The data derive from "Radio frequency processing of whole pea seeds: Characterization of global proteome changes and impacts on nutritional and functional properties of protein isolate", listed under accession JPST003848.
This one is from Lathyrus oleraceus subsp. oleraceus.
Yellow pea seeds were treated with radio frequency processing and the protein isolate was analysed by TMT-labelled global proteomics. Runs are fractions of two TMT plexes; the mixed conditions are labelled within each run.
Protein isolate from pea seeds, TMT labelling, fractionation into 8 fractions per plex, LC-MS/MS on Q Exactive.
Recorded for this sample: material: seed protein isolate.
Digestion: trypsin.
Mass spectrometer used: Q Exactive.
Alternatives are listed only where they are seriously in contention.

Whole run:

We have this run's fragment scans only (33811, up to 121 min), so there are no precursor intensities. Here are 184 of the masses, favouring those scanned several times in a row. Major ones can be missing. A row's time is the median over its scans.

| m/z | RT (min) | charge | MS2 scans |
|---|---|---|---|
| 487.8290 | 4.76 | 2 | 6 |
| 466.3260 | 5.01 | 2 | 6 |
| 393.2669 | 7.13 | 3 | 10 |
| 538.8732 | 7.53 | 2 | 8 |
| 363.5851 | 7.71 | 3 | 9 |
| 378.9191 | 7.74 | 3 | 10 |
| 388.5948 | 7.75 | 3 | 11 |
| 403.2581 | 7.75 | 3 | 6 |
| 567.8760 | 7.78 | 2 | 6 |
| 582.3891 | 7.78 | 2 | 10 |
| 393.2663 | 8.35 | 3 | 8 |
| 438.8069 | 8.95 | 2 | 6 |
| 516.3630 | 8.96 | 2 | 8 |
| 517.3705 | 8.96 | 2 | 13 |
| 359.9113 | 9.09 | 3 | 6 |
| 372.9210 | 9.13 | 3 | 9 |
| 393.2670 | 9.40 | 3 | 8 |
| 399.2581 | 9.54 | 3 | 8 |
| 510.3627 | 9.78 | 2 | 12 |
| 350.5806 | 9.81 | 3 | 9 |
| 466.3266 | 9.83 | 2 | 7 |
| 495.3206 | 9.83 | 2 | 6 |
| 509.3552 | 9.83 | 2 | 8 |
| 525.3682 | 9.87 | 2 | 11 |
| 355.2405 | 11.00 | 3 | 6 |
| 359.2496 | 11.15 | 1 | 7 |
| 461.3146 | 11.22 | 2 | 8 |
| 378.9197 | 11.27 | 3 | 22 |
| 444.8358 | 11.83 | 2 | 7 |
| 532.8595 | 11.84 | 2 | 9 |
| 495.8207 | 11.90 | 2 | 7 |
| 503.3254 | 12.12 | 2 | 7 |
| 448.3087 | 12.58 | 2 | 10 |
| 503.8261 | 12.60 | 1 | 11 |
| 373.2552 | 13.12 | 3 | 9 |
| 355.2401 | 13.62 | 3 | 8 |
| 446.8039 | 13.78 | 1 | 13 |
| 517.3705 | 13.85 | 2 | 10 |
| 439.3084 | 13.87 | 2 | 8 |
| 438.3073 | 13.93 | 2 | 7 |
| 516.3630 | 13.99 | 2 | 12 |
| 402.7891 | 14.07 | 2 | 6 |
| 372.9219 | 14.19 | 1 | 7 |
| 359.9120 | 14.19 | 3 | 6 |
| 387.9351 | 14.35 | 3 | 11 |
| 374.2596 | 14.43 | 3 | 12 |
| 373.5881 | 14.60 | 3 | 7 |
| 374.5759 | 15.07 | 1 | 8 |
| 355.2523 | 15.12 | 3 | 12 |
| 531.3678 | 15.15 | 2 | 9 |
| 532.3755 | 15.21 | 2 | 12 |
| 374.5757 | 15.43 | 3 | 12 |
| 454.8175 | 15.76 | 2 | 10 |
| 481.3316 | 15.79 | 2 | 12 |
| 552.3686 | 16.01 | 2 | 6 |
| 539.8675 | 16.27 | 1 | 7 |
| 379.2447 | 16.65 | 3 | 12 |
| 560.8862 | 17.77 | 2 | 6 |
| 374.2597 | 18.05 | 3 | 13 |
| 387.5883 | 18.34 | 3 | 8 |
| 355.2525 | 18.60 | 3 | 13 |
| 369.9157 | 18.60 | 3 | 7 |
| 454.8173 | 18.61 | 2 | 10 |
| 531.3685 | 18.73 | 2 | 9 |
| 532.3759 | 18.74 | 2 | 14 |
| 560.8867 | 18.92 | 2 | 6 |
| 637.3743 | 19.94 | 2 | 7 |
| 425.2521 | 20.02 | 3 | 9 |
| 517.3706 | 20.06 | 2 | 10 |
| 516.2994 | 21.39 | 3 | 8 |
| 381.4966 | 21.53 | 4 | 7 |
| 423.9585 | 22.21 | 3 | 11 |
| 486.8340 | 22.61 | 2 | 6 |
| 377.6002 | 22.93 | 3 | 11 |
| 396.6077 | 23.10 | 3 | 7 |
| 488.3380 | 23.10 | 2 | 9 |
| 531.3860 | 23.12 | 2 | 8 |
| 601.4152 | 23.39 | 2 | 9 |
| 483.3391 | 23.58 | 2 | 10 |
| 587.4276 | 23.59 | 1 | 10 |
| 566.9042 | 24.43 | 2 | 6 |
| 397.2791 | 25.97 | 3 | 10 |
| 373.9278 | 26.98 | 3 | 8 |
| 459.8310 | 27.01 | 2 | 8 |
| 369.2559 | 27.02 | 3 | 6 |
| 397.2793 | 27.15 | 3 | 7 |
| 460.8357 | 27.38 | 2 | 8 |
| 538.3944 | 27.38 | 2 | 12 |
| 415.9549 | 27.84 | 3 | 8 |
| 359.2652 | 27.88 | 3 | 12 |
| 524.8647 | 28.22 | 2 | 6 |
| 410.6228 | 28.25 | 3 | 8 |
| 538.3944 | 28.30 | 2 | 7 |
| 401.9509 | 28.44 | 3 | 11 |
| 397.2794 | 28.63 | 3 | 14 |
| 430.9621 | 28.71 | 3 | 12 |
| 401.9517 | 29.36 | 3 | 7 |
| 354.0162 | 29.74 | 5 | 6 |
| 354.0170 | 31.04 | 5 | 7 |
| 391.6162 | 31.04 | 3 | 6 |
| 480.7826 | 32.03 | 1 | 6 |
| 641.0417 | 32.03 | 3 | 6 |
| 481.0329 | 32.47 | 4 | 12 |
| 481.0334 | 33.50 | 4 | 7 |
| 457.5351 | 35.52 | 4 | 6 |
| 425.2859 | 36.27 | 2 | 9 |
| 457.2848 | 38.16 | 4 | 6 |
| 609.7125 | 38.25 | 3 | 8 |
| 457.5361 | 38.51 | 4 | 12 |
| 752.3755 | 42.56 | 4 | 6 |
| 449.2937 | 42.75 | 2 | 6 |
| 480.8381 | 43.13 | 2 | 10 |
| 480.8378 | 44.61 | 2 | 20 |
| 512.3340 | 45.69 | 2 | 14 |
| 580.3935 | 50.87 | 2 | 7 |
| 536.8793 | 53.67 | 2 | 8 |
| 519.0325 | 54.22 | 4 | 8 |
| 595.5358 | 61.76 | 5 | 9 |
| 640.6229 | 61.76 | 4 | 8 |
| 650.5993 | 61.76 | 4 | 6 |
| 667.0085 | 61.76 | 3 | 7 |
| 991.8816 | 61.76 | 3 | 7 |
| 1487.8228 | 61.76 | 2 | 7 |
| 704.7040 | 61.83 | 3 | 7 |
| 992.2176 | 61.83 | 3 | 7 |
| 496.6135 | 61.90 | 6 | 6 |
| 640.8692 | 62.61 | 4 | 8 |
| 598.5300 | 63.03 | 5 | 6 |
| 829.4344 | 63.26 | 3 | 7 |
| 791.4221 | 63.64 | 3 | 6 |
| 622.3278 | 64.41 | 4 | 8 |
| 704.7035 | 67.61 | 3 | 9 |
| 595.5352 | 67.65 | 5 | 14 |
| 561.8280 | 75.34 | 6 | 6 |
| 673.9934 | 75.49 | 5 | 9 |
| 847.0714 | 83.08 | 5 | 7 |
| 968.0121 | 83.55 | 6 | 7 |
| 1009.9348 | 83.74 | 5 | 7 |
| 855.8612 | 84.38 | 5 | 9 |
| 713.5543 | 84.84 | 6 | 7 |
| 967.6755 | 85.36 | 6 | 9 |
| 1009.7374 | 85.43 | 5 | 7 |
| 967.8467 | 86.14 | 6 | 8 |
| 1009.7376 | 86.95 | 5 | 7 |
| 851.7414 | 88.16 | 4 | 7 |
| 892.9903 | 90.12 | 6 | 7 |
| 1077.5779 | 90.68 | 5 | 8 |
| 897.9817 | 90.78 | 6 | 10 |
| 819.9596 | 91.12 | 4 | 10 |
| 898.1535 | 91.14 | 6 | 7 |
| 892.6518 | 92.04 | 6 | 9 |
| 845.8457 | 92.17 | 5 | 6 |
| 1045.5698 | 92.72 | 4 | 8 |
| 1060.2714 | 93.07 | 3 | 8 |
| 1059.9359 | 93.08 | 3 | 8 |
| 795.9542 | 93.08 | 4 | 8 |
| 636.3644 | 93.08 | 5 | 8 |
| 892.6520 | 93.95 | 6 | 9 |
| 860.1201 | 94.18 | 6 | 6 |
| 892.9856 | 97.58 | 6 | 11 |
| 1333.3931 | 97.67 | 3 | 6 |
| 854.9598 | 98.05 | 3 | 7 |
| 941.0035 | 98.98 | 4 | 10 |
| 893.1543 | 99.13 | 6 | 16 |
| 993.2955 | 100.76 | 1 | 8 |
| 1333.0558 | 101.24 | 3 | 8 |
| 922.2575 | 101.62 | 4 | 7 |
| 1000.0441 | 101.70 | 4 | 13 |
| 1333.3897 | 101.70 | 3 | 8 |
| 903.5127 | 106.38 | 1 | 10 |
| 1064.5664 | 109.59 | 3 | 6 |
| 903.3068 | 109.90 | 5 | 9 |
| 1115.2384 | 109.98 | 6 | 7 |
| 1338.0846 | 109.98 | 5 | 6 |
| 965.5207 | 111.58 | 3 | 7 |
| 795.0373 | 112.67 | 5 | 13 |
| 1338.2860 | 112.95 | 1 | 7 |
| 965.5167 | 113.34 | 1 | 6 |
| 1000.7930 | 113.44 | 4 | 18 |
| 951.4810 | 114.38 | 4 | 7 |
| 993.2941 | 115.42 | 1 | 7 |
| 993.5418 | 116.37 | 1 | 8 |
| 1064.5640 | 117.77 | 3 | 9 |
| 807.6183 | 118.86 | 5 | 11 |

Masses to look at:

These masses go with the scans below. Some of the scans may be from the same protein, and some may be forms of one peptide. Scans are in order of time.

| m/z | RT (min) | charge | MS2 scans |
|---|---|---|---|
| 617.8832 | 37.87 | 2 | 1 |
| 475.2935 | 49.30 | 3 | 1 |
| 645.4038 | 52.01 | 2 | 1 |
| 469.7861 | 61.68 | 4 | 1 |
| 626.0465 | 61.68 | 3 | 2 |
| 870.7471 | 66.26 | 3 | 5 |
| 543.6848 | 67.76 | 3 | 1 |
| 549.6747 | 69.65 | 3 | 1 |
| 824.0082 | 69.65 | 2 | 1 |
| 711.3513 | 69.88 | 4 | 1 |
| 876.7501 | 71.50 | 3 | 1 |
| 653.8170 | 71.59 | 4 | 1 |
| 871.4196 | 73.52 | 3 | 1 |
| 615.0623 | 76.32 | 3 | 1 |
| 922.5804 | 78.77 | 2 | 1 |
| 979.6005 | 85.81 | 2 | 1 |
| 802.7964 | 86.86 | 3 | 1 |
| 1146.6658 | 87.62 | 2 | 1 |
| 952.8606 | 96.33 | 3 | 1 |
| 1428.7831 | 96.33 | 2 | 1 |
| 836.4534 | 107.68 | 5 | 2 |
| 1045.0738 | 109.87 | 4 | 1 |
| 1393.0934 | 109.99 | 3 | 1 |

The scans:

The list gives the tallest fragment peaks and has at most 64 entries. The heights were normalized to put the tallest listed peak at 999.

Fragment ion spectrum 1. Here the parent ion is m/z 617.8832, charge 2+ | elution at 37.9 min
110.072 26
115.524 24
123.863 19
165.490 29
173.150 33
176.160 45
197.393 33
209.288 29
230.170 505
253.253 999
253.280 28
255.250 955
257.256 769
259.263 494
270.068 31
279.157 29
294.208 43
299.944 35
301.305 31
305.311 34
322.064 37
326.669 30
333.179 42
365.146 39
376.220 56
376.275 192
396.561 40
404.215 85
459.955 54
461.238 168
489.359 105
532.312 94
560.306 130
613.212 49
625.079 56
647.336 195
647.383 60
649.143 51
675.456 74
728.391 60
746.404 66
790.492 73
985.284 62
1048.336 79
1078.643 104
Match: [+229.1629]-CAGVSVLK[+229.1629] (confidence 90%)
Protein: Cupin type-1 domain-containing protein (KIW84_032049, A0A9D4XTC5)
Peak annotations: [(376.275, "y1"), (489.359, "y2"), (675.456, "y4"), (333.179, "b1"), (404.215, "b2"), (461.238, "b3"), (560.306, "b4"), (647.336, "b5"), (746.404, "b6"), (728.391, "b6-H2O"), (376.220, "a2"), (532.312, "a4"), (230.170, "tag ion")]

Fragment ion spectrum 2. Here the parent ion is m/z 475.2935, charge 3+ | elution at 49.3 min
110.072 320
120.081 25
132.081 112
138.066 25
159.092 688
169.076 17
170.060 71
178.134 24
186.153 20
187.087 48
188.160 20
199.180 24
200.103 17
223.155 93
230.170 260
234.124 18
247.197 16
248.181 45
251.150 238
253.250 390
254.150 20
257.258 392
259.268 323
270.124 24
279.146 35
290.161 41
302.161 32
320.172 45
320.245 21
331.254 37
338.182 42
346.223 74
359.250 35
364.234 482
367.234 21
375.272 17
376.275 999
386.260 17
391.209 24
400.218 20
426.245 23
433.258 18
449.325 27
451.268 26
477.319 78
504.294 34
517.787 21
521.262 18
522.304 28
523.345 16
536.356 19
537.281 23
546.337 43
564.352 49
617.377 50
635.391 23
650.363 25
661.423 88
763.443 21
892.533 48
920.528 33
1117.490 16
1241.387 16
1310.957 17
Match: LLHLSAQWVK[TMT6plex] (confidence 90%); else LHLLSAQWVK[TMT6plex] (confidence 5%)
The order of two neighbouring residues is in doubt.
Protein: Cupin type-1 domain-containing protein (KIW84_032049, A0A9D4XTC5)
Peak annotations for the first candidate: [(376.275, "y1"), (661.423, "y3"), (364.234, "b3"), (477.319, "b4"), (564.352, "b5"), (635.391, "b6"), (763.443, "b7"), (359.250, "y1-NH3"), (522.304, "y7-NH3(2+)"), (346.223, "b3-H2O"), (546.337, "b5-H2O"), (617.377, "b6-H2O"), (199.180, "a2"), (449.325, "a4"), (536.356, "a5"), (200.103, "int(AQ)"), (223.155, "int(LH-CO)"), (251.150, "int(LH)"), (320.172, "int(HLS-H2O)"), (338.182, "int(HLS)"), (400.218, "int(LSAQ)"), (451.268, "int(LHLS)"), (110.072, "Imm-H"), (159.092, "Imm-W"), (230.170, "tag ion")]

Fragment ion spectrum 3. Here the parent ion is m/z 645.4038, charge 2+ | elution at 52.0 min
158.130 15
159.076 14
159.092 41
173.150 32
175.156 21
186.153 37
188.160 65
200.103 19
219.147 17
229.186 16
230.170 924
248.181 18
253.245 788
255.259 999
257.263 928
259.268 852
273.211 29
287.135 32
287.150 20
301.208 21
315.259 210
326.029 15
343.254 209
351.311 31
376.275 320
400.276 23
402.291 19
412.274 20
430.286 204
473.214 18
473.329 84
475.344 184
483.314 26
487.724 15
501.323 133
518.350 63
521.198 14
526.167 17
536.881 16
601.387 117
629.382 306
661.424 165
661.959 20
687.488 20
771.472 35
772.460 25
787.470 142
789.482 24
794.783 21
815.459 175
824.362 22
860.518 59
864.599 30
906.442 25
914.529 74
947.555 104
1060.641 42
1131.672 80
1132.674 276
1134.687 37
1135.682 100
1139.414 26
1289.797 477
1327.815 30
Relative to scan 2, the neutral mass is about 134.07 Da lighter. The peaks in common include scan 2's y1 and y3. Shifted by that mass: scan 2's b4 to 343.254 (b1 here), b5 to 430.286 (b2 here), b6 to 501.323 (b3 here), b7 to 629.382 (b4 here).
Match: [TMT6plex]-LSAQWVK[TMT6plex] (confidence 99%)
Protein: Cupin type-1 domain-containing protein (KIW84_032049, A0A9D4XTC5)
Peak annotations: [(376.275, "y1"), (475.344, "y2"), (661.424, "y3"), (789.482, "y4"), (860.518, "y5"), (947.555, "y6"), (343.254, "b1"), (430.286, "b2"), (501.323, "b3"), (629.382, "b4"), (815.459, "b5"), (914.529, "b6"), (771.472, "y4-H2O"), (772.460, "y4-NH3"), (412.274, "b2-H2O"), (483.314, "b3-H2O"), (315.259, "a1"), (402.291, "a2"), (473.329, "a3"), (601.387, "a4"), (787.470, "a5"), (1289.797, "parent"), (287.135, "int(SAQ)"), (473.214, "int(SAQW)"), (159.092, "Imm-W"), (230.170, "tag ion")]

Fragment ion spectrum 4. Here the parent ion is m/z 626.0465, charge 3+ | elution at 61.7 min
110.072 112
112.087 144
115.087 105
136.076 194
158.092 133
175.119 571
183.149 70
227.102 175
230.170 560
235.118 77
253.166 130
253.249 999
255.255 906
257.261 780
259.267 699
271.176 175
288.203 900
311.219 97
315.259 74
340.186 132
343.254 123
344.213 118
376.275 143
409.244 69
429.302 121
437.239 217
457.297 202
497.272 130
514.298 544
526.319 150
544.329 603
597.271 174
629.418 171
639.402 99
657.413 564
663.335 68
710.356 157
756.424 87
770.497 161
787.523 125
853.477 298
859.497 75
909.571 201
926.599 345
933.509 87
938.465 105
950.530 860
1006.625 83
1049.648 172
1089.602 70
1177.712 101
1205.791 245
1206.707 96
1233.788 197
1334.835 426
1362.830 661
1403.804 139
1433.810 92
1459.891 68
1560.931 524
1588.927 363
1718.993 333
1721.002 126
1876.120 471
Match: [TMT6plex]-GGLSLIRPPLEPEIR (confidence 99%)
Protein: Cupin type-1 domain-containing protein (KIW84_032049, A0A9D4XTC5)
Peak annotations: [(175.119, "y1"), (288.203, "y2"), (514.298, "y4"), (756.424, "y6"), (853.477, "y7"), (950.530, "y8"), (344.213, "b2"), (457.297, "b3"), (544.329, "b4"), (657.413, "b5"), (770.497, "b6"), (926.599, "b7"), (1233.788, "b10"), (1362.830, "b11"), (1459.891, "b12"), (1588.927, "b13"), (158.092, "y1-NH3"), (271.176, "y2-NH3"), (497.272, "y4-NH3"), (933.509, "y8-NH3"), (1089.602, "y9-NH3"), (526.319, "b4-H2O"), (639.402, "b5-H2O"), (909.571, "b7-NH3"), (1006.625, "b8-NH3"), (429.302, "a3"), (629.418, "a5"), (1205.791, "a10"), (1334.835, "a11"), (1560.931, "a13"), (1876.120, "parent"), (227.102, "int(EP)"), (340.186, "int(PLE)"), (437.239, "int(PPLE)"), (663.335, "int(PPLEPE)"), (112.087, "Imm-R-NH3"), (230.170, "tag ion")]

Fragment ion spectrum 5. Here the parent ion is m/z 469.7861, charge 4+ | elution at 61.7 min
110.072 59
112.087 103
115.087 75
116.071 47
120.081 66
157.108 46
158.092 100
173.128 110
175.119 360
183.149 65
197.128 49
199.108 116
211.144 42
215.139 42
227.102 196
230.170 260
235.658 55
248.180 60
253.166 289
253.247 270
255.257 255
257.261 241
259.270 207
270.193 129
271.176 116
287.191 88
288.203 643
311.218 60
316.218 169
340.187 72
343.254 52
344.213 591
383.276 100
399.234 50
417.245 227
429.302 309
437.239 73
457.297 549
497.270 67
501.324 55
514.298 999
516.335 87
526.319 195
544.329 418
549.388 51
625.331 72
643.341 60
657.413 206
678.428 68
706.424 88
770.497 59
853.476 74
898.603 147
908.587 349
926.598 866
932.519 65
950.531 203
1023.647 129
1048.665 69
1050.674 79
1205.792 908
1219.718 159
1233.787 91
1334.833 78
Same neutral mass as scan 4, at another charge and at about the same time. Shared peaks include scan 4's b6, b7, b10, y1, y2, y4, y7 and y8.
Match: [TMT6plex]-GGLSLIRPPLEPEIR (confidence 99%)
Protein: Cupin type-1 domain-containing protein (KIW84_032049, A0A9D4XTC5)
Peak annotations: [(175.119, "y1"), (288.203, "y2"), (417.245, "y3"), (514.298, "y4"), (643.341, "y5"), (853.476, "y7"), (950.531, "y8"), (1219.718, "y10"), (287.191, "b1"), (344.213, "b2"), (457.297, "b3"), (544.329, "b4"), (657.413, "b5"), (770.497, "b6"), (926.598, "b7"), (1023.647, "b8"), (1233.787, "b10"), (157.108, "y1-H2O"), (158.092, "y1-NH3"), (270.193, "y2-H2O"), (271.176, "y2-NH3"), (399.234, "y3-H2O"), (497.270, "y4-NH3"), (625.331, "y5-H2O"), (932.519, "y8-H2O"), (526.319, "b4-H2O"), (908.587, "b7-H2O"), (316.218, "a2"), (429.302, "a3"), (516.335, "a4"), (898.603, "a7"), (1205.792, "a10"), (183.149, "int(PL-CO)"), (199.108, "int(EP-CO)"), (211.144, "int(PL)"), (227.102, "int(EP)"), (340.187, "int(PLE)"), (383.276, "int(LIR)"), (437.239, "int(PPLE)"), (112.087, "Imm-R-NH3"), (230.170, "tag ion")]

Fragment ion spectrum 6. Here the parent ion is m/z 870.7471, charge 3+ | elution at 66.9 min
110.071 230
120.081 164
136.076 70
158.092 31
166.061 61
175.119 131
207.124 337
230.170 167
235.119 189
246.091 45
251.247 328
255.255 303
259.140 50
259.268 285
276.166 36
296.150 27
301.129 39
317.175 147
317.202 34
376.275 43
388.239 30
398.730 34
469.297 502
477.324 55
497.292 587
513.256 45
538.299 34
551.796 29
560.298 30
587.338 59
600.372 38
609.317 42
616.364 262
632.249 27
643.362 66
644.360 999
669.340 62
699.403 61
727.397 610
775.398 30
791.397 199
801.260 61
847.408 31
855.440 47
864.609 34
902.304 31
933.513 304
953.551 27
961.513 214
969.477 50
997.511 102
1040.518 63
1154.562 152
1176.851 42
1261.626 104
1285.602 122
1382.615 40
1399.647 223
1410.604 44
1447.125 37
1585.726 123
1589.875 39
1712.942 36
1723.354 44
Match: [TMT6plex]-D[Dehydrated]GIFM[Oxidation]PHWNMNANSVMYVTR (confidence 80%)
Protein: Cupin type-1 domain-containing protein (KIW84_032049, A0A9D4XTC5), if the peptide is right
Peak annotations: [(175.119, "y1"), (276.166, "y2"), (538.299, "y4"), (669.340, "y5"), (855.440, "y7"), (969.477, "y8"), (1040.518, "y9"), (1154.562, "y10"), (1285.602, "y11"), (1399.647, "y12"), (1585.726, "y13"), (497.292, "b3"), (644.360, "b4"), (791.397, "b5"), (513.256, "b7(2+)"), (158.092, "y1-NH3"), (259.140, "y2-NH3"), (1382.615, "y12-NH3"), (727.397, "b5-CH4SO"), (961.513, "b7-CH4SO"), (1261.626, "b9-CH4SO"), (469.297, "a3"), (616.364, "a4"), (207.124, "int(PH-CO)"), (235.119, "int(PH)"), (246.091, "int(NM)"), (301.129, "int(WN)"), (110.071, "Imm-H"), (120.081, "Imm-F"), (136.076, "Imm-Y"), (230.170, "tag ion")]

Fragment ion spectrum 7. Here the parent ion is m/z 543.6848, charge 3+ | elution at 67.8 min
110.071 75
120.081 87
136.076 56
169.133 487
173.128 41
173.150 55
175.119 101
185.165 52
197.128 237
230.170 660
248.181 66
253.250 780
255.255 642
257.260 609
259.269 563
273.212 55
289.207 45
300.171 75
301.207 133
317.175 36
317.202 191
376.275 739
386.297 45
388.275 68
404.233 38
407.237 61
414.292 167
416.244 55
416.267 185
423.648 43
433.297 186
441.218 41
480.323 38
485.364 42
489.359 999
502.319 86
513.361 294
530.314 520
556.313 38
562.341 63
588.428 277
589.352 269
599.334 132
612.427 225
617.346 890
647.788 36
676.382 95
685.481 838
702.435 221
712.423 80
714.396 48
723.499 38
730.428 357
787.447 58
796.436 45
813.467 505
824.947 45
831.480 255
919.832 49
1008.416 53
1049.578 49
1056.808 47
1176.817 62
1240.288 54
Match: [TMT6plex]-SVNSLTLPVLK[TMT6plex] (confidence 99%)
Protein: Cupin type-1 domain-containing protein (KIW84_032049, A0A9D4XTC5)
Peak annotations: [(376.275, "y1"), (489.359, "y2"), (588.428, "y3"), (685.481, "y4"), (317.202, "b1"), (416.267, "b2"), (530.314, "b3"), (617.346, "b4"), (730.428, "b5"), (831.480, "b6"), (599.334, "b4-H2O"), (712.423, "b5-H2O"), (813.467, "b6-H2O"), (289.207, "a1"), (388.275, "a2"), (502.319, "a3"), (589.352, "a4"), (702.435, "a5"), (169.133, "int(PV-CO)"), (197.128, "int(PV)"), (230.170, "tag ion")]

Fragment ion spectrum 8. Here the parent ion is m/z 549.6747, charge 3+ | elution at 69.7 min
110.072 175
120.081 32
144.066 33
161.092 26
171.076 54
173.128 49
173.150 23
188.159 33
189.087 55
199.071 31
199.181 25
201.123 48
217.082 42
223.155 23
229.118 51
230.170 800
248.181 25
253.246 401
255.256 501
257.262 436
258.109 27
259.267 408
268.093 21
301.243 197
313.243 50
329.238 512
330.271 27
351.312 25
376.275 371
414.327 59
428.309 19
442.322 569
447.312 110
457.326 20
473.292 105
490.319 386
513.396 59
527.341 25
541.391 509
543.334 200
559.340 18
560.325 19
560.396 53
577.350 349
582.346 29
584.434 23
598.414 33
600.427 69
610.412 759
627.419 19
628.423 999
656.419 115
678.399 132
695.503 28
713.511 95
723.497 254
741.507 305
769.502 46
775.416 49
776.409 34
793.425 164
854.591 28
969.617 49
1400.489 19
Match: [TMT6plex]-VIVSLLDTSNK[TMT6plex] (confidence 99%)
Protein: Cupin type-1 domain-containing protein (KIW84_032049, A0A9D4XTC5)
Peak annotations: [(376.275, "y1"), (490.319, "y2"), (577.350, "y3"), (678.399, "y4"), (793.425, "y5"), (329.238, "b1"), (442.322, "b2"), (541.391, "b3"), (628.423, "b4"), (741.507, "b5"), (854.591, "b6"), (969.617, "b7"), (473.292, "y2-NH3"), (559.340, "y3-H2O"), (560.325, "y3-NH3"), (775.416, "y5-H2O"), (610.412, "b4-H2O"), (723.497, "b5-H2O"), (301.243, "a1"), (414.327, "a2"), (513.396, "a3"), (600.427, "a4"), (713.511, "a5"), (161.092, "int(TS-CO)"), (171.076, "int(TS-H2O)"), (173.128, "int(SL-CO)"), (189.087, "int(TS)"), (199.071, "int(DT-H2O)"), (201.123, "int(SL)"), (217.082, "int(DT)"), (229.118, "int(LD)"), (230.170, "tag ion")]

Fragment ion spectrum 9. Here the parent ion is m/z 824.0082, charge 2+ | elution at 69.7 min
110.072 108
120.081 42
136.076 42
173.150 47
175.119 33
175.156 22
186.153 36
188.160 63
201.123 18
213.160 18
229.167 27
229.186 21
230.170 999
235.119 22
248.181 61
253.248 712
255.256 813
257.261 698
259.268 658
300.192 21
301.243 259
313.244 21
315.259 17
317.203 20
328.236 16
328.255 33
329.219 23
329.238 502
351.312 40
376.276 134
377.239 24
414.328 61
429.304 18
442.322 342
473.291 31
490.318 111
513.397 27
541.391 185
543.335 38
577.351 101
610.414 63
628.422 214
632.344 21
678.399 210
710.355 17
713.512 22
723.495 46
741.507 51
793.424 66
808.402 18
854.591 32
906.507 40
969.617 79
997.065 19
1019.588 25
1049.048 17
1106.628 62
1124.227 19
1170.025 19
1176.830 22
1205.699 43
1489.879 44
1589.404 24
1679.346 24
The same neutral mass as scan 8, in a different charge state and at about the same time. The peaks in common include scan 8's b5, b6, b7, y1, y2, y3, y4 and y5.
Match: [TMT6plex]-VIVSLLDTSNK[TMT6plex] (confidence 99%)
Protein: Cupin type-1 domain-containing protein (KIW84_032049, A0A9D4XTC5)
Peak annotations: [(376.276, "y1"), (490.318, "y2"), (577.351, "y3"), (678.399, "y4"), (793.424, "y5"), (906.507, "y6"), (1019.588, "y7"), (1106.628, "y8"), (1205.699, "y9"), (329.238, "b1"), (442.322, "b2"), (541.391, "b3"), (628.422, "b4"), (741.507, "b5"), (854.591, "b6"), (969.617, "b7"), (473.291, "y2-NH3"), (610.414, "b4-H2O"), (723.495, "b5-H2O"), (301.243, "a1"), (414.328, "a2"), (513.397, "a3"), (713.512, "a5"), (300.192, "int(IVS)"), (230.170, "tag ion")]

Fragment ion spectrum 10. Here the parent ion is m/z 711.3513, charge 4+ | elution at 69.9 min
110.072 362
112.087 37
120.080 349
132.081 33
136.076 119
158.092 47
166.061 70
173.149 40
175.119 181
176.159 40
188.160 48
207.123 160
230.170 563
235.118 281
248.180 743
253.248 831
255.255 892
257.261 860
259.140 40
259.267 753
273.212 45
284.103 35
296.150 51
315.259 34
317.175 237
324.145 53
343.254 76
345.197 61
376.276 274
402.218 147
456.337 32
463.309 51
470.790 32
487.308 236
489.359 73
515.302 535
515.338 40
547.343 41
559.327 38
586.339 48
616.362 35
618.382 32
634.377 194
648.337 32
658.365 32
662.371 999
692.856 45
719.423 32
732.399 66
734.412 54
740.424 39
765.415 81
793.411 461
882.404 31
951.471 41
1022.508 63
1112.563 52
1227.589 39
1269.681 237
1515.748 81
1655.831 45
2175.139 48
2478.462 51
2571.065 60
Match: [TMT6plex]-DGIFMPHWNMNANSVM[Oxidation]YVTRGR isolated at M+1 (confidence 40%); else [TMT6plex]-DGIFMPHWNM[Oxidation]NANSVMYVTRGR isolated at M+1 (confidence 30%)
The doubt is over which residue is modified.
Protein: Cupin type-1 domain-containing protein (KIW84_032049, A0A9D4XTC5), if the peptide is right
Peak annotations for the first candidate: [(175.119, "y1"), (345.197, "b1"), (402.218, "b2"), (515.302, "b3"), (662.371, "b4"), (793.411, "b5"), (158.092, "y1-NH3"), (487.308, "a3"), (634.377, "a4"), (765.415, "a5"), (110.072, "Imm-H"), (112.087, "Imm-R-NH3"), (120.080, "Imm-F"), (136.076, "Imm-Y"), (230.170, "tag ion")]

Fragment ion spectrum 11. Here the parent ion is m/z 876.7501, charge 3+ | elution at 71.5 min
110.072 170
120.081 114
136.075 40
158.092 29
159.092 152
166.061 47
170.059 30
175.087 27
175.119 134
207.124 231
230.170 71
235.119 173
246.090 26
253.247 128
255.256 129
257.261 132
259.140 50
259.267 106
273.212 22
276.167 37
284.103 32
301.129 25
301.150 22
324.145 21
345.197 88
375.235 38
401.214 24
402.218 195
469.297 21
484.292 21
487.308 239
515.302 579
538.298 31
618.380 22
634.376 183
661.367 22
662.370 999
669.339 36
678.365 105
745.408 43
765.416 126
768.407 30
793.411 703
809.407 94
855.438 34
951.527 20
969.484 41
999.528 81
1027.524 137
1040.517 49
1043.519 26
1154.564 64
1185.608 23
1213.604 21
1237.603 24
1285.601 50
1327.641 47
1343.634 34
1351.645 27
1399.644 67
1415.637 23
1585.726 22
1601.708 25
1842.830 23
Match: [TMT6plex]-DGIFMPHWNM[Oxidation]NANSVMYVTR (confidence 70%); else [TMT6plex]-DGIFM[Oxidation]PHWNMNANSVMYVTR (confidence 25%)
The doubt is over which residue is modified.
Protein: Cupin type-1 domain-containing protein (KIW84_032049, A0A9D4XTC5)
Peak annotations for the first candidate: [(175.119, "y1"), (276.167, "y2"), (375.235, "y3"), (538.298, "y4"), (669.339, "y5"), (768.407, "y6"), (855.438, "y7"), (969.484, "y8"), (1040.517, "y9"), (1154.564, "y10"), (1415.637, "y12"), (1601.708, "y13"), (345.197, "b1"), (402.218, "b2"), (515.302, "b3"), (662.370, "b4"), (793.411, "b5"), (1027.524, "b7"), (1213.604, "b8"), (1327.641, "b9"), (158.092, "y1-NH3"), (259.140, "y2-NH3"), (1237.603, "y11-CH4SO"), (1351.645, "y12-CH4SO"), (1842.830, "b14-H2O"), (487.308, "a3"), (634.376, "a4"), (765.416, "a5"), (999.528, "a7"), (1185.608, "a8"), (207.124, "int(PH-CO)"), (235.119, "int(PH)"), (301.129, "int(WN)"), (301.150, "int(NSV)"), (324.145, "int(HW)"), (110.072, "Imm-H"), (120.081, "Imm-F"), (136.075, "Imm-Y"), (159.092, "Imm-W"), (230.170, "tag ion")]

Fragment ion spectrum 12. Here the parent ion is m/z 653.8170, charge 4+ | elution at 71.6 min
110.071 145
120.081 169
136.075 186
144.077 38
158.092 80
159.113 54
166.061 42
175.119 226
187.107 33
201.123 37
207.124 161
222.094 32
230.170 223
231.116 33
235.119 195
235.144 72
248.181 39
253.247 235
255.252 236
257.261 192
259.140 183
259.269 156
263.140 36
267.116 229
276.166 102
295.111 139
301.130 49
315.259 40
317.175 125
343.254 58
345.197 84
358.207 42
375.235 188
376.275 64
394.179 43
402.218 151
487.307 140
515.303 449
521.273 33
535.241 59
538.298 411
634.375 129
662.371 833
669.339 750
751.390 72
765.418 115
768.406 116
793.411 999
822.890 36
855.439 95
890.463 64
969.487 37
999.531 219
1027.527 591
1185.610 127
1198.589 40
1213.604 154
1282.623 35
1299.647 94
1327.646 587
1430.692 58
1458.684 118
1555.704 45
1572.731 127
Match: [TMT6plex]-DGIFMPHWNMNANSVMYVTR (confidence 99%)
Protein: Cupin type-1 domain-containing protein (KIW84_032049, A0A9D4XTC5)
Peak annotations: [(175.119, "y1"), (276.166, "y2"), (375.235, "y3"), (538.298, "y4"), (669.339, "y5"), (768.406, "y6"), (855.439, "y7"), (969.487, "y8"), (345.197, "b1"), (402.218, "b2"), (515.303, "b3"), (662.371, "b4"), (793.411, "b5"), (890.463, "b6"), (1027.527, "b7"), (1213.604, "b8"), (1327.646, "b9"), (1458.684, "b10"), (1572.731, "b11"), (158.092, "y1-NH3"), (259.140, "y2-NH3"), (358.207, "y3-NH3"), (521.273, "y4-NH3"), (1555.704, "b11-NH3"), (487.307, "a3"), (634.375, "a4"), (765.418, "a5"), (999.531, "a7"), (1185.610, "a8"), (1299.647, "a9"), (1430.692, "a10"), (159.113, "int(SV-CO)"), (187.107, "int(SV)"), (201.123, "int(VT)"), (207.124, "int(PH-CO)"), (231.116, "int(VM)"), (235.119, "int(PH)"), (235.144, "int(YV-CO)"), (263.140, "int(YV)"), (267.116, "int(MY-CO)"), (295.111, "int(MY)"), (301.130, "int(WN)"), (394.179, "int(VMY)"), (535.241, "int(PHWN)"), (110.071, "Imm-H"), (120.081, "Imm-F"), (136.075, "Imm-Y"), (230.170, "tag ion")]

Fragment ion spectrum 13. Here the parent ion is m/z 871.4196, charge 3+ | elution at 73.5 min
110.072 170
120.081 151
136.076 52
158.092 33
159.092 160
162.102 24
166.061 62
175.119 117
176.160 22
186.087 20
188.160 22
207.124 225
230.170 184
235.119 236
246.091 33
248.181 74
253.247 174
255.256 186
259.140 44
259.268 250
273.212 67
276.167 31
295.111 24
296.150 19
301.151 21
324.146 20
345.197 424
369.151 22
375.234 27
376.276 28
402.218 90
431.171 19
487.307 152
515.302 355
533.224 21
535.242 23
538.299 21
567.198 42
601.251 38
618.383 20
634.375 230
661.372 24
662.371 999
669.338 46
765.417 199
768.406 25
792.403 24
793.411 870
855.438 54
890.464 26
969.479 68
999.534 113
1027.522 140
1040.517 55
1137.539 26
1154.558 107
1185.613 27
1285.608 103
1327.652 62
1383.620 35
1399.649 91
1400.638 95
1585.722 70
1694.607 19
The same neutral mass as scan 12, in a different charge state, but 2 min later. Recurring here: that scan's y1, y2, y3, y4, y5, y6, y7 and y8.
Match: [TMT6plex]-DGIFMPHWNMNANSVMYVTR (confidence 99%)
Protein: Cupin type-1 domain-containing protein (KIW84_032049, A0A9D4XTC5)
Peak annotations: [(175.119, "y1"), (276.167, "y2"), (375.234, "y3"), (538.299, "y4"), (669.338, "y5"), (768.406, "y6"), (855.438, "y7"), (969.479, "y8"), (1040.517, "y9"), (1154.558, "y10"), (1285.608, "y11"), (1399.649, "y12"), (1585.722, "y13"), (345.197, "b1"), (402.218, "b2"), (515.302, "b3"), (662.371, "b4"), (793.411, "b5"), (890.464, "b6"), (1027.522, "b7"), (1327.652, "b9"), (158.092, "y1-NH3"), (259.140, "y2-NH3"), (1137.539, "y10-NH3"), (487.307, "a3"), (634.375, "a4"), (765.417, "a5"), (999.534, "a7"), (186.087, "int(NA)"), (207.124, "int(PH-CO)"), (235.119, "int(PH)"), (246.091, "int(NM)"), (295.111, "int(MY)"), (296.150, "int(HW-CO)"), (301.151, "int(NSV)"), (324.146, "int(HW)"), (431.171, "int(NMNA)"), (535.242, "int(PHWN)"), (110.072, "Imm-H"), (120.081, "Imm-F"), (136.076, "Imm-Y"), (159.092, "Imm-W"), (230.170, "tag ion")]

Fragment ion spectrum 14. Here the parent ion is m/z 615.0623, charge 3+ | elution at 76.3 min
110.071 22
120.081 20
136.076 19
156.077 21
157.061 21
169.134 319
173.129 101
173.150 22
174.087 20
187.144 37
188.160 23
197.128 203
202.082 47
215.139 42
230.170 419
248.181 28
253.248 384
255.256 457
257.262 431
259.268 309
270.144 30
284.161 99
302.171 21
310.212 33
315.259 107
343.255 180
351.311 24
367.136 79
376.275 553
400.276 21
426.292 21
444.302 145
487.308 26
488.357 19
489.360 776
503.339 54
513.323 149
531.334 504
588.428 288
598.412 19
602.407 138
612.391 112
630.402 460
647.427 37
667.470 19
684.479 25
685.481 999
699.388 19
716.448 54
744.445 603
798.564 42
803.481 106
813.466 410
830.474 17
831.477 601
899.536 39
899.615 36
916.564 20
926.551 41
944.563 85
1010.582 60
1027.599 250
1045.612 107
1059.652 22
Against scan 7, the neutral mass is about 214.13 Da heavier. Shared peaks include scan 7's y1, y2, y3 and y4. Moved by the same mass: scan 7's b1 to 531.334 (b3 here), b2 to 630.402 (b4 here), b3 to 744.445 (b5 here), b4 to 831.477 (b6 here), b5 to 944.563 (b7 here).
Match: [TMT6plex]-ITSVNSLTLPVLK[TMT6plex] (confidence 99%)
Protein: Cupin type-1 domain-containing protein (KIW84_032049, A0A9D4XTC5)
Peak annotations: [(376.275, "y1"), (489.360, "y2"), (588.428, "y3"), (685.481, "y4"), (798.564, "y5"), (899.615, "y6"), (343.255, "b1"), (444.302, "b2"), (531.334, "b3"), (630.402, "b4"), (744.445, "b5"), (831.477, "b6"), (944.563, "b7"), (1045.612, "b8"), (667.470, "y4-H2O"), (426.292, "b2-H2O"), (513.323, "b3-H2O"), (612.391, "b4-H2O"), (813.466, "b6-H2O"), (926.551, "b7-H2O"), (1027.599, "b8-H2O"), (315.259, "a1"), (503.339, "a3"), (602.407, "a4"), (716.448, "a5"), (803.481, "a6"), (916.564, "a7"), (169.134, "int(PV-CO)"), (174.087, "int(NS-CO)"), (187.144, "int(LT-CO)"), (197.128, "int(PV)"), (202.082, "int(NS)"), (215.139, "int(LT)"), (284.161, "int(SLT-H2O)"), (302.171, "int(SLT)"), (310.212, "int(LPV)"), (230.170, "tag ion")]

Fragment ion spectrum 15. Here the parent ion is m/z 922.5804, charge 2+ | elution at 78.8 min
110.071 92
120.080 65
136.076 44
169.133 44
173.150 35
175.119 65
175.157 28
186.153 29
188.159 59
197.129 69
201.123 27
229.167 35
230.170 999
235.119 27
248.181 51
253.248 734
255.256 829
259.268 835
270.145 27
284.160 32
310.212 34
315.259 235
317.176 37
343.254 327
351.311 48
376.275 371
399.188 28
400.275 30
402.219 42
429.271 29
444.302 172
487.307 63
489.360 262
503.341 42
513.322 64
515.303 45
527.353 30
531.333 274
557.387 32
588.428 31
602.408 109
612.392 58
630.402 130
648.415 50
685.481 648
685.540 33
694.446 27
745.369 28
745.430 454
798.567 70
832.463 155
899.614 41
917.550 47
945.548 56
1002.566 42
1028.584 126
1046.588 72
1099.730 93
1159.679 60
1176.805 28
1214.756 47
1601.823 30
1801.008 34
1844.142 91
Compared with scan 14, this peptide measures about 0.98 Da heavier. The peaks in common include scan 14's b3, b4, y1, y2, y3, y4, y5 and y6. Moved by the same mass: scan 14's b5 to 745.430, b6 to 832.463, b7 to 945.548, b8 to 1046.588.
Match: [TMT6plex]-ITSVN[Deamidated]SLTLPVLK[TMT6plex] (confidence 99%)
Protein: Cupin type-1 domain-containing protein (KIW84_032049, A0A9D4XTC5)
Peak annotations: [(376.275, "y1"), (489.360, "y2"), (588.428, "y3"), (685.481, "y4"), (798.567, "y5"), (899.614, "y6"), (1099.730, "y8"), (1214.756, "y9"), (343.254, "b1"), (444.302, "b2"), (531.333, "b3"), (630.402, "b4"), (745.430, "b5"), (832.463, "b6"), (945.548, "b7"), (1046.588, "b8"), (1159.679, "b9"), (648.415, "y10-H2O(2+)"), (513.322, "b3-H2O"), (612.392, "b4-H2O"), (1028.584, "b8-H2O"), (315.259, "a1"), (503.341, "a3"), (602.408, "a4"), (917.550, "a7"), (1844.142, "parent"), (169.133, "int(PV-CO)"), (197.129, "int(PV)"), (201.123, "int(SL)"), (310.212, "int(LPV)"), (230.170, "tag ion")]

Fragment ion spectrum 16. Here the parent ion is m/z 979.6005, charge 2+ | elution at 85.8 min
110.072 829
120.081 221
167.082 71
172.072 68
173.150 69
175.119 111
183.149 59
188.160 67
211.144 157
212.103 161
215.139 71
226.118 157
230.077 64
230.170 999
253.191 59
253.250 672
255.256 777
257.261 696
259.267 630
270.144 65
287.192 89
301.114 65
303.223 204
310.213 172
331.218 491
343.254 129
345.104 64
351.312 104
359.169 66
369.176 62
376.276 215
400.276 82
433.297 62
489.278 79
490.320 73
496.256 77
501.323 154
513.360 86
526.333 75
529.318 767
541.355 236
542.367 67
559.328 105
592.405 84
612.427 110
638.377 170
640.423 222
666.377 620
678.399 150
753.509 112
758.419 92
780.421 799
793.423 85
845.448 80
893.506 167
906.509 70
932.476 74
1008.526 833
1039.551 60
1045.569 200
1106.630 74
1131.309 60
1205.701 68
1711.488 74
Against scan 8, the neutral mass is about 311.18 Da heavier. Shared peaks include that scan's y1, y2, y4 and y5. Shifted by that mass: scan 8's b1 to 640.423 (b4 here), b2 to 753.509 (b5 here).
Match: [TMT6plex]-TPLVIVSLLDTSNK[TMT6plex] (confidence 99%)
Protein: Cupin type-1 domain-containing protein (KIW84_032049, A0A9D4XTC5)
Peak annotations: [(376.276, "y1"), (490.320, "y2"), (678.399, "y4"), (793.423, "y5"), (906.509, "y6"), (1106.630, "y8"), (1205.701, "y9"), (331.218, "b1"), (541.355, "b3"), (640.423, "b4"), (753.509, "b5"), (303.223, "a1"), (400.276, "a2"), (513.360, "a3"), (612.427, "a4"), (230.170, "tag ion")]

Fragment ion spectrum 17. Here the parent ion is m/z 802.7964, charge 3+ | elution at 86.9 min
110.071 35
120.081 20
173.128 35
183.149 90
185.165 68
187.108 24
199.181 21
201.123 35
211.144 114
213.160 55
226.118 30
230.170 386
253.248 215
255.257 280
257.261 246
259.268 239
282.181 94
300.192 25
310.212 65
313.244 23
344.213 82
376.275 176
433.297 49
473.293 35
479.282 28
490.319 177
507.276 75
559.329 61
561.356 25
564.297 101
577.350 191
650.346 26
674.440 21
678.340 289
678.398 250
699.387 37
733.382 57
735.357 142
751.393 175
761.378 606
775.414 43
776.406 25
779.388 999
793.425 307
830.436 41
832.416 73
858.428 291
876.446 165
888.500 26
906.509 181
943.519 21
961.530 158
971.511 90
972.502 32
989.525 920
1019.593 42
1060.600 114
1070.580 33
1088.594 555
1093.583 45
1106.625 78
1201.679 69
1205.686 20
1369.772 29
Relative to scan 16, the neutral mass is about 448.18 Da heavier. Shared peaks include scan 16's y1, y2, y4, y5, y6, y8 and y9. Shifted by that mass: scan 16's b1 to 779.388 (b5 here), b3 to 989.525 (b7 here), b4 to 1088.594 (b8 here), b5 to 1201.679 (b9 here).
Match: [TMT6plex]-NYGNTPLVIVSLLDTSNK[TMT6plex] (confidence 99%)
Protein: Cupin type-1 domain-containing protein (KIW84_032049, A0A9D4XTC5)
Peak annotations: [(376.275, "y1"), (490.319, "y2"), (577.350, "y3"), (678.398, "y4"), (793.425, "y5"), (906.509, "y6"), (1019.593, "y7"), (1106.625, "y8"), (1205.686, "y9"), (344.213, "b1"), (507.276, "b2"), (564.297, "b3"), (678.340, "b4"), (779.388, "b5"), (876.446, "b6"), (989.525, "b7"), (1088.594, "b8"), (1201.679, "b9"), (473.293, "y2-NH3"), (775.414, "y5-H2O"), (888.500, "y6-H2O"), (761.378, "b5-H2O"), (858.428, "b6-H2O"), (971.511, "b7-H2O"), (972.502, "b7-NH3"), (1070.580, "b8-H2O"), (1369.772, "b11-H2O"), (479.282, "a2"), (650.346, "a4"), (751.393, "a5"), (961.530, "a7"), (1060.600, "a8"), (173.128, "int(SL-CO)"), (183.149, "int(PL-CO)"), (185.165, "int(LV-CO)"), (187.108, "int(VS)"), (201.123, "int(SL)"), (211.144, "int(PL)"), (213.160, "int(LV)"), (282.181, "int(IVS-H2O)"), (300.192, "int(IVS)"), (310.212, "int(PLV)"), (230.170, "tag ion")]

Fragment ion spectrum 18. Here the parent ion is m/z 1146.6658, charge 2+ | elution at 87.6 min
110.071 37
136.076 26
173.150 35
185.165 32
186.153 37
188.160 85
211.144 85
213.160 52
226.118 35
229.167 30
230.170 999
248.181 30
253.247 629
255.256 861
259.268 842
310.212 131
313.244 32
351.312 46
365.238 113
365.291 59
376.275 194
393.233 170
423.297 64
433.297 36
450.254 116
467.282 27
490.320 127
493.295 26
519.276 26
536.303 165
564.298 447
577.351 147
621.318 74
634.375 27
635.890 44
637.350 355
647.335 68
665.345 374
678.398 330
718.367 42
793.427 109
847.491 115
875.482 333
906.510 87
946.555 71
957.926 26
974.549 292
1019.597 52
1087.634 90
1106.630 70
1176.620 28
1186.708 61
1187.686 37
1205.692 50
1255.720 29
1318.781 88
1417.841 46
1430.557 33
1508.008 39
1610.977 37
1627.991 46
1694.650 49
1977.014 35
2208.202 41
Compared with scan 17, this peptide measures about 114.05 Da lighter. Shared peaks include scan 17's y2, y3, y4, y5, y6, y7, y8 and y9. Shifted by that mass: that scan's b2 to 393.233 (b1 here), b3 to 450.254 (b2 here), b4 to 564.298 (b3 here), b5 to 665.345 (b4 here), b7 to 875.482 (b6 here).
Match: [TMT6plex]-YGNTPLVIVSLLDTSNK[TMT6plex] (confidence 99%)
Protein: Cupin type-1 domain-containing protein (KIW84_032049, A0A9D4XTC5)
Peak annotations: [(376.275, "y1"), (490.320, "y2"), (577.351, "y3"), (678.398, "y4"), (793.427, "y5"), (906.510, "y6"), (1019.597, "y7"), (1106.630, "y8"), (1205.692, "y9"), (1318.781, "y10"), (1417.841, "y11"), (1627.991, "y13"), (393.233, "b1"), (450.254, "b2"), (564.298, "b3"), (665.345, "b4"), (875.482, "b6"), (974.549, "b7"), (1087.634, "b8"), (1186.708, "b9"), (1187.686, "y9-H2O"), (647.335, "b4-H2O"), (1255.720, "b10-H2O"), (365.238, "a1"), (536.303, "a3"), (637.350, "a4"), (847.491, "a6"), (946.555, "a7"), (185.165, "int(LV-CO)"), (211.144, "int(PL)"), (213.160, "int(LV)"), (310.212, "int(PLV)"), (423.297, "int(PLVI)"), (136.076, "Imm-Y"), (230.170, "tag ion")]

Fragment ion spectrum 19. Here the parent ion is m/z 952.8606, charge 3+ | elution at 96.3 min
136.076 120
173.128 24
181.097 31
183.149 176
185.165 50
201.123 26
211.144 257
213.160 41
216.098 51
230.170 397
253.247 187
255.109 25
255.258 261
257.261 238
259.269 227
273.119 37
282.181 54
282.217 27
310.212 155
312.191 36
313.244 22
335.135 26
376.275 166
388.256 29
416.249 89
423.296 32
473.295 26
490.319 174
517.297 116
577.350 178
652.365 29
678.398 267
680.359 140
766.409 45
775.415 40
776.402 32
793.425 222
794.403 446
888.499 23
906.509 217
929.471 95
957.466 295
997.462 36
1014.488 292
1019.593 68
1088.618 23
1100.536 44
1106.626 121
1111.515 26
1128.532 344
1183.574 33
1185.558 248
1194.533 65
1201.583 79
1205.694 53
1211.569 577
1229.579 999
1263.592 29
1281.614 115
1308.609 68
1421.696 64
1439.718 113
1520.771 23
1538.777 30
Against scan 17, this peptide measures about 450.19 Da heavier. Recurring here: scan 17's y2, y3, y4, y5, y6, y7, y8 and y9. Shifted by that mass: that scan's b1 to 794.403 (b4 here), b2 to 957.466 (b5 here), b3 to 1014.488 (b6 here), b4 to 1128.532 (b7 here), b5 to 1229.579 (b8 here).
Match: [TMT6plex]-WTYNYGNTPLVIVSLLDTSNK[TMT6plex] (confidence 99%)
Protein: Cupin type-1 domain-containing protein (KIW84_032049, A0A9D4XTC5)
Peak annotations: [(376.275, "y1"), (490.319, "y2"), (577.350, "y3"), (678.398, "y4"), (793.425, "y5"), (906.509, "y6"), (1019.593, "y7"), (1106.626, "y8"), (1205.694, "y9"), (416.249, "b1"), (517.297, "b2"), (680.359, "b3"), (794.403, "b4"), (957.466, "b5"), (1014.488, "b6"), (1128.532, "b7"), (1229.579, "b8"), (1439.718, "b10"), (1538.777, "b11"), (473.295, "y2-NH3"), (775.415, "y5-H2O"), (888.499, "y6-H2O"), (1088.618, "y8-H2O"), (997.462, "b6-NH3"), (1111.515, "b7-NH3"), (1211.569, "b8-H2O"), (1308.609, "b9-H2O"), (1421.696, "b10-H2O"), (1520.771, "b11-H2O"), (388.256, "a1"), (652.365, "a3"), (766.409, "a4"), (929.471, "a5"), (1100.536, "a7"), (1201.583, "a8"), (173.128, "int(SL-CO)"), (183.149, "int(PL-CO)"), (185.165, "int(LV-CO)"), (201.123, "int(SL)"), (211.144, "int(PL)"), (213.160, "int(LV)"), (216.098, "int(NT)"), (255.109, "int(GNT-H2O)"), (273.119, "int(GNT)"), (310.212, "int(PLV)"), (312.191, "int(TPL)"), (335.135, "int(NYG)"), (423.296, "int(PLVI)"), (136.076, "Imm-Y"), (230.170, "tag ion")]

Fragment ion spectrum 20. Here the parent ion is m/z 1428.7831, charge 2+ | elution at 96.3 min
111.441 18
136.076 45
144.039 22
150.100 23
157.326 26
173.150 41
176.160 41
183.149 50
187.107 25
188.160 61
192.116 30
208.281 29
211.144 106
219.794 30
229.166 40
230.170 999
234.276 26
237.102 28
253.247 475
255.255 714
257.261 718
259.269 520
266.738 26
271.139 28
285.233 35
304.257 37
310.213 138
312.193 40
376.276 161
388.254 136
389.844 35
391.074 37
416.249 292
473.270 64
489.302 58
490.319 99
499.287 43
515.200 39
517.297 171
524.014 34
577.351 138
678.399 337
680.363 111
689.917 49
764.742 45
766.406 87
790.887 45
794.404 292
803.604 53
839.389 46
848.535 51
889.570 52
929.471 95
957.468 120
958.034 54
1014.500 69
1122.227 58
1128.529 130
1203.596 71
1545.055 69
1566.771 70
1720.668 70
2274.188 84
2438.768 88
Same neutral mass as scan 19, at another charge and at about the same time. The peaks in common include scan 19's b3, b4, b5, b7, y1, y2, y3 and y4.
Match: [TMT6plex]-WTYNYGNTPLVIVSLLDTSNK[TMT6plex] (confidence 99%)
Protein: Cupin type-1 domain-containing protein (KIW84_032049, A0A9D4XTC5)
Peak annotations: [(376.276, "y1"), (490.319, "y2"), (577.351, "y3"), (678.399, "y4"), (416.249, "b1"), (517.297, "b2"), (680.363, "b3"), (794.404, "b4"), (957.468, "b5"), (1128.529, "b7"), (499.287, "b2-H2O"), (388.254, "a1"), (489.302, "a2"), (766.406, "a4"), (929.471, "a5"), (310.213, "int(PLV)"), (312.193, "int(TPL)"), (136.076, "Imm-Y"), (230.170, "tag ion")]

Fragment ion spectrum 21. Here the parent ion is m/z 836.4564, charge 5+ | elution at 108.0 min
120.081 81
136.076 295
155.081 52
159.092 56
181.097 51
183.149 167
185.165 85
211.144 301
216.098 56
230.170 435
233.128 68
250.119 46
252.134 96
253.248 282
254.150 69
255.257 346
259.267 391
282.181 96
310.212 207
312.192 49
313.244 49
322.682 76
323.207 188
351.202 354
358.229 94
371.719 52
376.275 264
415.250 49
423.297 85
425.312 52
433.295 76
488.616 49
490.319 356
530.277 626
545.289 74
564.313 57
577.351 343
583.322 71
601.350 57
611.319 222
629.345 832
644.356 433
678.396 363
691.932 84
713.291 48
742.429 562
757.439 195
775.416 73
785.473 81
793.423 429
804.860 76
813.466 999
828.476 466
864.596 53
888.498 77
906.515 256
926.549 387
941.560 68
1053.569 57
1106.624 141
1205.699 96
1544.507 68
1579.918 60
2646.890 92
Match: no confident match

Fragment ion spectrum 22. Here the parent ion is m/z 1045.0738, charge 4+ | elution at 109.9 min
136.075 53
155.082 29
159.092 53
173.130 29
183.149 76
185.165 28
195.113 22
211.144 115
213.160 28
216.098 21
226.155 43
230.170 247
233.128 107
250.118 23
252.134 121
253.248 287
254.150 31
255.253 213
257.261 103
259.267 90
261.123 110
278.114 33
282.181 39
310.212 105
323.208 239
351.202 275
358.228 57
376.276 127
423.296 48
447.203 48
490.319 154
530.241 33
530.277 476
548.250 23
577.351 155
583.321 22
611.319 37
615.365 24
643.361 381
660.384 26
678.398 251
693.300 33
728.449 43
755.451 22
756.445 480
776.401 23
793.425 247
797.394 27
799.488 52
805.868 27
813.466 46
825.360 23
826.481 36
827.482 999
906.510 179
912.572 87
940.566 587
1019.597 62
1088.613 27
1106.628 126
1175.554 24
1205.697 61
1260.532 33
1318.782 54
Compared with scan 19, this peptide measures about 1320.71 Da heavier. Shared peaks include that scan's y2, y3, y4, y5, y6, y7, y8 and y9.
Match: [TMT6plex]-QGDLIAIPPGVPYWTYNYGNTPLVIVSLLDTSNK[TMT6plex] (confidence 90%)
Protein: Cupin type-1 domain-containing protein (KIW84_032049, A0A9D4XTC5)
Peak annotations: [(376.276, "y1"), (490.319, "y2"), (577.351, "y3"), (678.398, "y4"), (793.425, "y5"), (906.510, "y6"), (1019.597, "y7"), (1106.628, "y8"), (1205.697, "y9"), (1318.782, "y10"), (358.228, "b1"), (530.277, "b3"), (643.361, "b4"), (756.445, "b5"), (827.482, "b6"), (940.566, "b7"), (660.384, "y4-H2O"), (776.401, "y5-NH3"), (1088.613, "y8-H2O"), (615.365, "a4"), (728.449, "a5"), (799.488, "a6"), (912.572, "a7"), (155.082, "int(PG)"), (183.149, "int(IP-CO)"), (185.165, "int(LV-CO)"), (195.113, "int(PP)"), (211.144, "int(IP)"), (213.160, "int(LV)"), (216.098, "int(NT)"), (233.128, "int(PY-CO)"), (250.118, "int(YN-CO)"), (252.134, "int(PPG)"), (254.150, "int(PGV)"), (261.123, "int(PY)"), (278.114, "int(YN)"), (282.181, "int(AIP)"), (310.212, "int(PLV)"), (351.202, "int(PPGV)"), (423.296, "int(PLVI)"), (447.203, "int(PYW)"), (548.250, "int(PYWT)"), (611.319, "int(PPGVPY)"), (825.360, "int(PYWTYN)"), (136.075, "Imm-Y"), (159.092, "Imm-W"), (230.170, "tag ion")]

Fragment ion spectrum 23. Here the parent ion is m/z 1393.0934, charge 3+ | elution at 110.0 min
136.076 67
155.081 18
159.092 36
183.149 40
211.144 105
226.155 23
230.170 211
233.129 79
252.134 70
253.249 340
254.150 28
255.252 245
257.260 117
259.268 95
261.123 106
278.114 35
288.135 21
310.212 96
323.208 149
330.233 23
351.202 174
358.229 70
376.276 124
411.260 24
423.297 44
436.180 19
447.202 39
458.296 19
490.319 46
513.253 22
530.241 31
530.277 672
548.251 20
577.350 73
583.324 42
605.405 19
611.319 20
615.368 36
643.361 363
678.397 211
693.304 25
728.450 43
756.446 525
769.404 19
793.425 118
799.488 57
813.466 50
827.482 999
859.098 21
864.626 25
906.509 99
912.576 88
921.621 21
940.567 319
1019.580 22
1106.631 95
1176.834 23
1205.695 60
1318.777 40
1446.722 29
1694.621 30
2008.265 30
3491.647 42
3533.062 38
The same neutral mass as scan 22, in a different charge state and at about the same time. Shared peaks include that scan's y2, y3, y4, y5, y6, y8, y9 and y10.
Match: [TMT6plex]-QGDLIAIPPGVPYWTYNYGNTPLVIVSLLDTSNK[TMT6plex] (confidence 90%)
Protein: Cupin type-1 domain-containing protein (KIW84_032049, A0A9D4XTC5)
Peak annotations: [(376.276, "y1"), (490.319, "y2"), (577.350, "y3"), (678.397, "y4"), (793.425, "y5"), (906.509, "y6"), (1106.631, "y8"), (1205.695, "y9"), (1318.777, "y10"), (358.229, "b1"), (530.277, "b3"), (643.361, "b4"), (756.446, "b5"), (827.482, "b6"), (940.567, "b7"), (513.253, "b3-NH3"), (330.233, "a1"), (615.368, "a4"), (728.450, "a5"), (799.488, "a6"), (912.576, "a7"), (155.081, "int(PG)"), (183.149, "int(IP-CO)"), (211.144, "int(IP)"), (233.129, "int(PY-CO)"), (252.134, "int(PPG)"), (254.150, "int(PGV)"), (261.123, "int(PY)"), (278.114, "int(YN)"), (288.135, "int(WT)"), (310.212, "int(PLV)"), (351.202, "int(PPGV)"), (411.260, "int(TPLV)"), (423.297, "int(PLVI)"), (436.180, "int(YGNT)"), (447.202, "int(PYW)"), (548.251, "int(PYWT)"), (611.319, "int(PPGVPY)"), (136.076, "Imm-Y"), (159.092, "Imm-W"), (230.170, "tag ion")]

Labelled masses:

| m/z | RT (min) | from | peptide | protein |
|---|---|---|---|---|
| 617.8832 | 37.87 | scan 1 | [+229.1629]-CAGVSVLK[+229.1629] | Cupin type-1 domain-containing protein (A0A9D4XTC5) |
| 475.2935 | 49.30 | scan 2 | LLHLSAQWVK[TMT6plex] | Cupin type-1 domain-containing protein (A0A9D4XTC5) |
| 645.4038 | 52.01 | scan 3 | [TMT6plex]-LSAQWVK[TMT6plex] | Cupin type-1 domain-containing protein (A0A9D4XTC5) |
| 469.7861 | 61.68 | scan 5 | [TMT6plex]-GGLSLIRPPLEPEIR | Cupin type-1 domain-containing protein (A0A9D4XTC5) |
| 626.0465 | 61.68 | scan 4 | [TMT6plex]-GGLSLIRPPLEPEIR | Cupin type-1 domain-containing protein (A0A9D4XTC5) |
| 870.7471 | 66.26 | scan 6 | [TMT6plex]-D[Dehydrated]GIFM[Oxidation]PHWNMNANSVMYVTR (uncertain) | Cupin type-1 domain-containing protein (A0A9D4XTC5), if the peptide is right |
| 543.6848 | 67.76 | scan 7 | [TMT6plex]-SVNSLTLPVLK[TMT6plex] | Cupin type-1 domain-containing protein (A0A9D4XTC5) |
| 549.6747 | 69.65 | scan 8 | [TMT6plex]-VIVSLLDTSNK[TMT6plex] | Cupin type-1 domain-containing protein (A0A9D4XTC5) |
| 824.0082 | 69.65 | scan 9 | [TMT6plex]-VIVSLLDTSNK[TMT6plex] | Cupin type-1 domain-containing protein (A0A9D4XTC5) |
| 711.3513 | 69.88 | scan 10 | [TMT6plex]-DGIFMPHWNMNANSVM[Oxidation]YVTRGR isolated at M+1 (only a guess) | Cupin type-1 domain-containing protein (A0A9D4XTC5), if the peptide is right |
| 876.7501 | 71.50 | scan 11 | [TMT6plex]-DGIFMPHWNM[Oxidation]NANSVMYVTR (site uncertain) | Cupin type-1 domain-containing protein (A0A9D4XTC5) |
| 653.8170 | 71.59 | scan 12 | [TMT6plex]-DGIFMPHWNMNANSVMYVTR | Cupin type-1 domain-containing protein (A0A9D4XTC5) |
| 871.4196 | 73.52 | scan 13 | [TMT6plex]-DGIFMPHWNMNANSVMYVTR | Cupin type-1 domain-containing protein (A0A9D4XTC5) |
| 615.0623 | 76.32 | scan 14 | [TMT6plex]-ITSVNSLTLPVLK[TMT6plex] | Cupin type-1 domain-containing protein (A0A9D4XTC5) |
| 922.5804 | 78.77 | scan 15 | [TMT6plex]-ITSVN[Deamidated]SLTLPVLK[TMT6plex] | Cupin type-1 domain-containing protein (A0A9D4XTC5) |
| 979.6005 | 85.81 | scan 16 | [TMT6plex]-TPLVIVSLLDTSNK[TMT6plex] | Cupin type-1 domain-containing protein (A0A9D4XTC5) |
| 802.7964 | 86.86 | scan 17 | [TMT6plex]-NYGNTPLVIVSLLDTSNK[TMT6plex] | Cupin type-1 domain-containing protein (A0A9D4XTC5) |
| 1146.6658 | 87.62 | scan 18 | [TMT6plex]-YGNTPLVIVSLLDTSNK[TMT6plex] | Cupin type-1 domain-containing protein (A0A9D4XTC5) |
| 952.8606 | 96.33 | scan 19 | [TMT6plex]-WTYNYGNTPLVIVSLLDTSNK[TMT6plex] | Cupin type-1 domain-containing protein (A0A9D4XTC5) |
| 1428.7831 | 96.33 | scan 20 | [TMT6plex]-WTYNYGNTPLVIVSLLDTSNK[TMT6plex] | Cupin type-1 domain-containing protein (A0A9D4XTC5) |
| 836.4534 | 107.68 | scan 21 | unassigned | - |
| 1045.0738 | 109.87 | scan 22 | [TMT6plex]-QGDLIAIPPGVPYWTYNYGNTPLVIVSLLDTSNK[TMT6plex] | Cupin type-1 domain-containing protein (A0A9D4XTC5) |
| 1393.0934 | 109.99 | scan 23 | [TMT6plex]-QGDLIAIPPGVPYWTYNYGNTPLVIVSLLDTSNK[TMT6plex] | Cupin type-1 domain-containing protein (A0A9D4XTC5) |

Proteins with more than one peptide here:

- Scans 1, 2, 3, 4, 5, 7, 8, 9, 11, 12, 13, 14, 15, 16, 17, 18, 19, 20, 22 and 23: 13 peptides of Cupin type-1 domain-containing protein (KIW84_032049, A0A9D4XTC5). These scans cover residues 70-77, 143-176, 254-268, 409-431 and 435-454 of its 566 residues. Scans 6 and 10 may belong here too.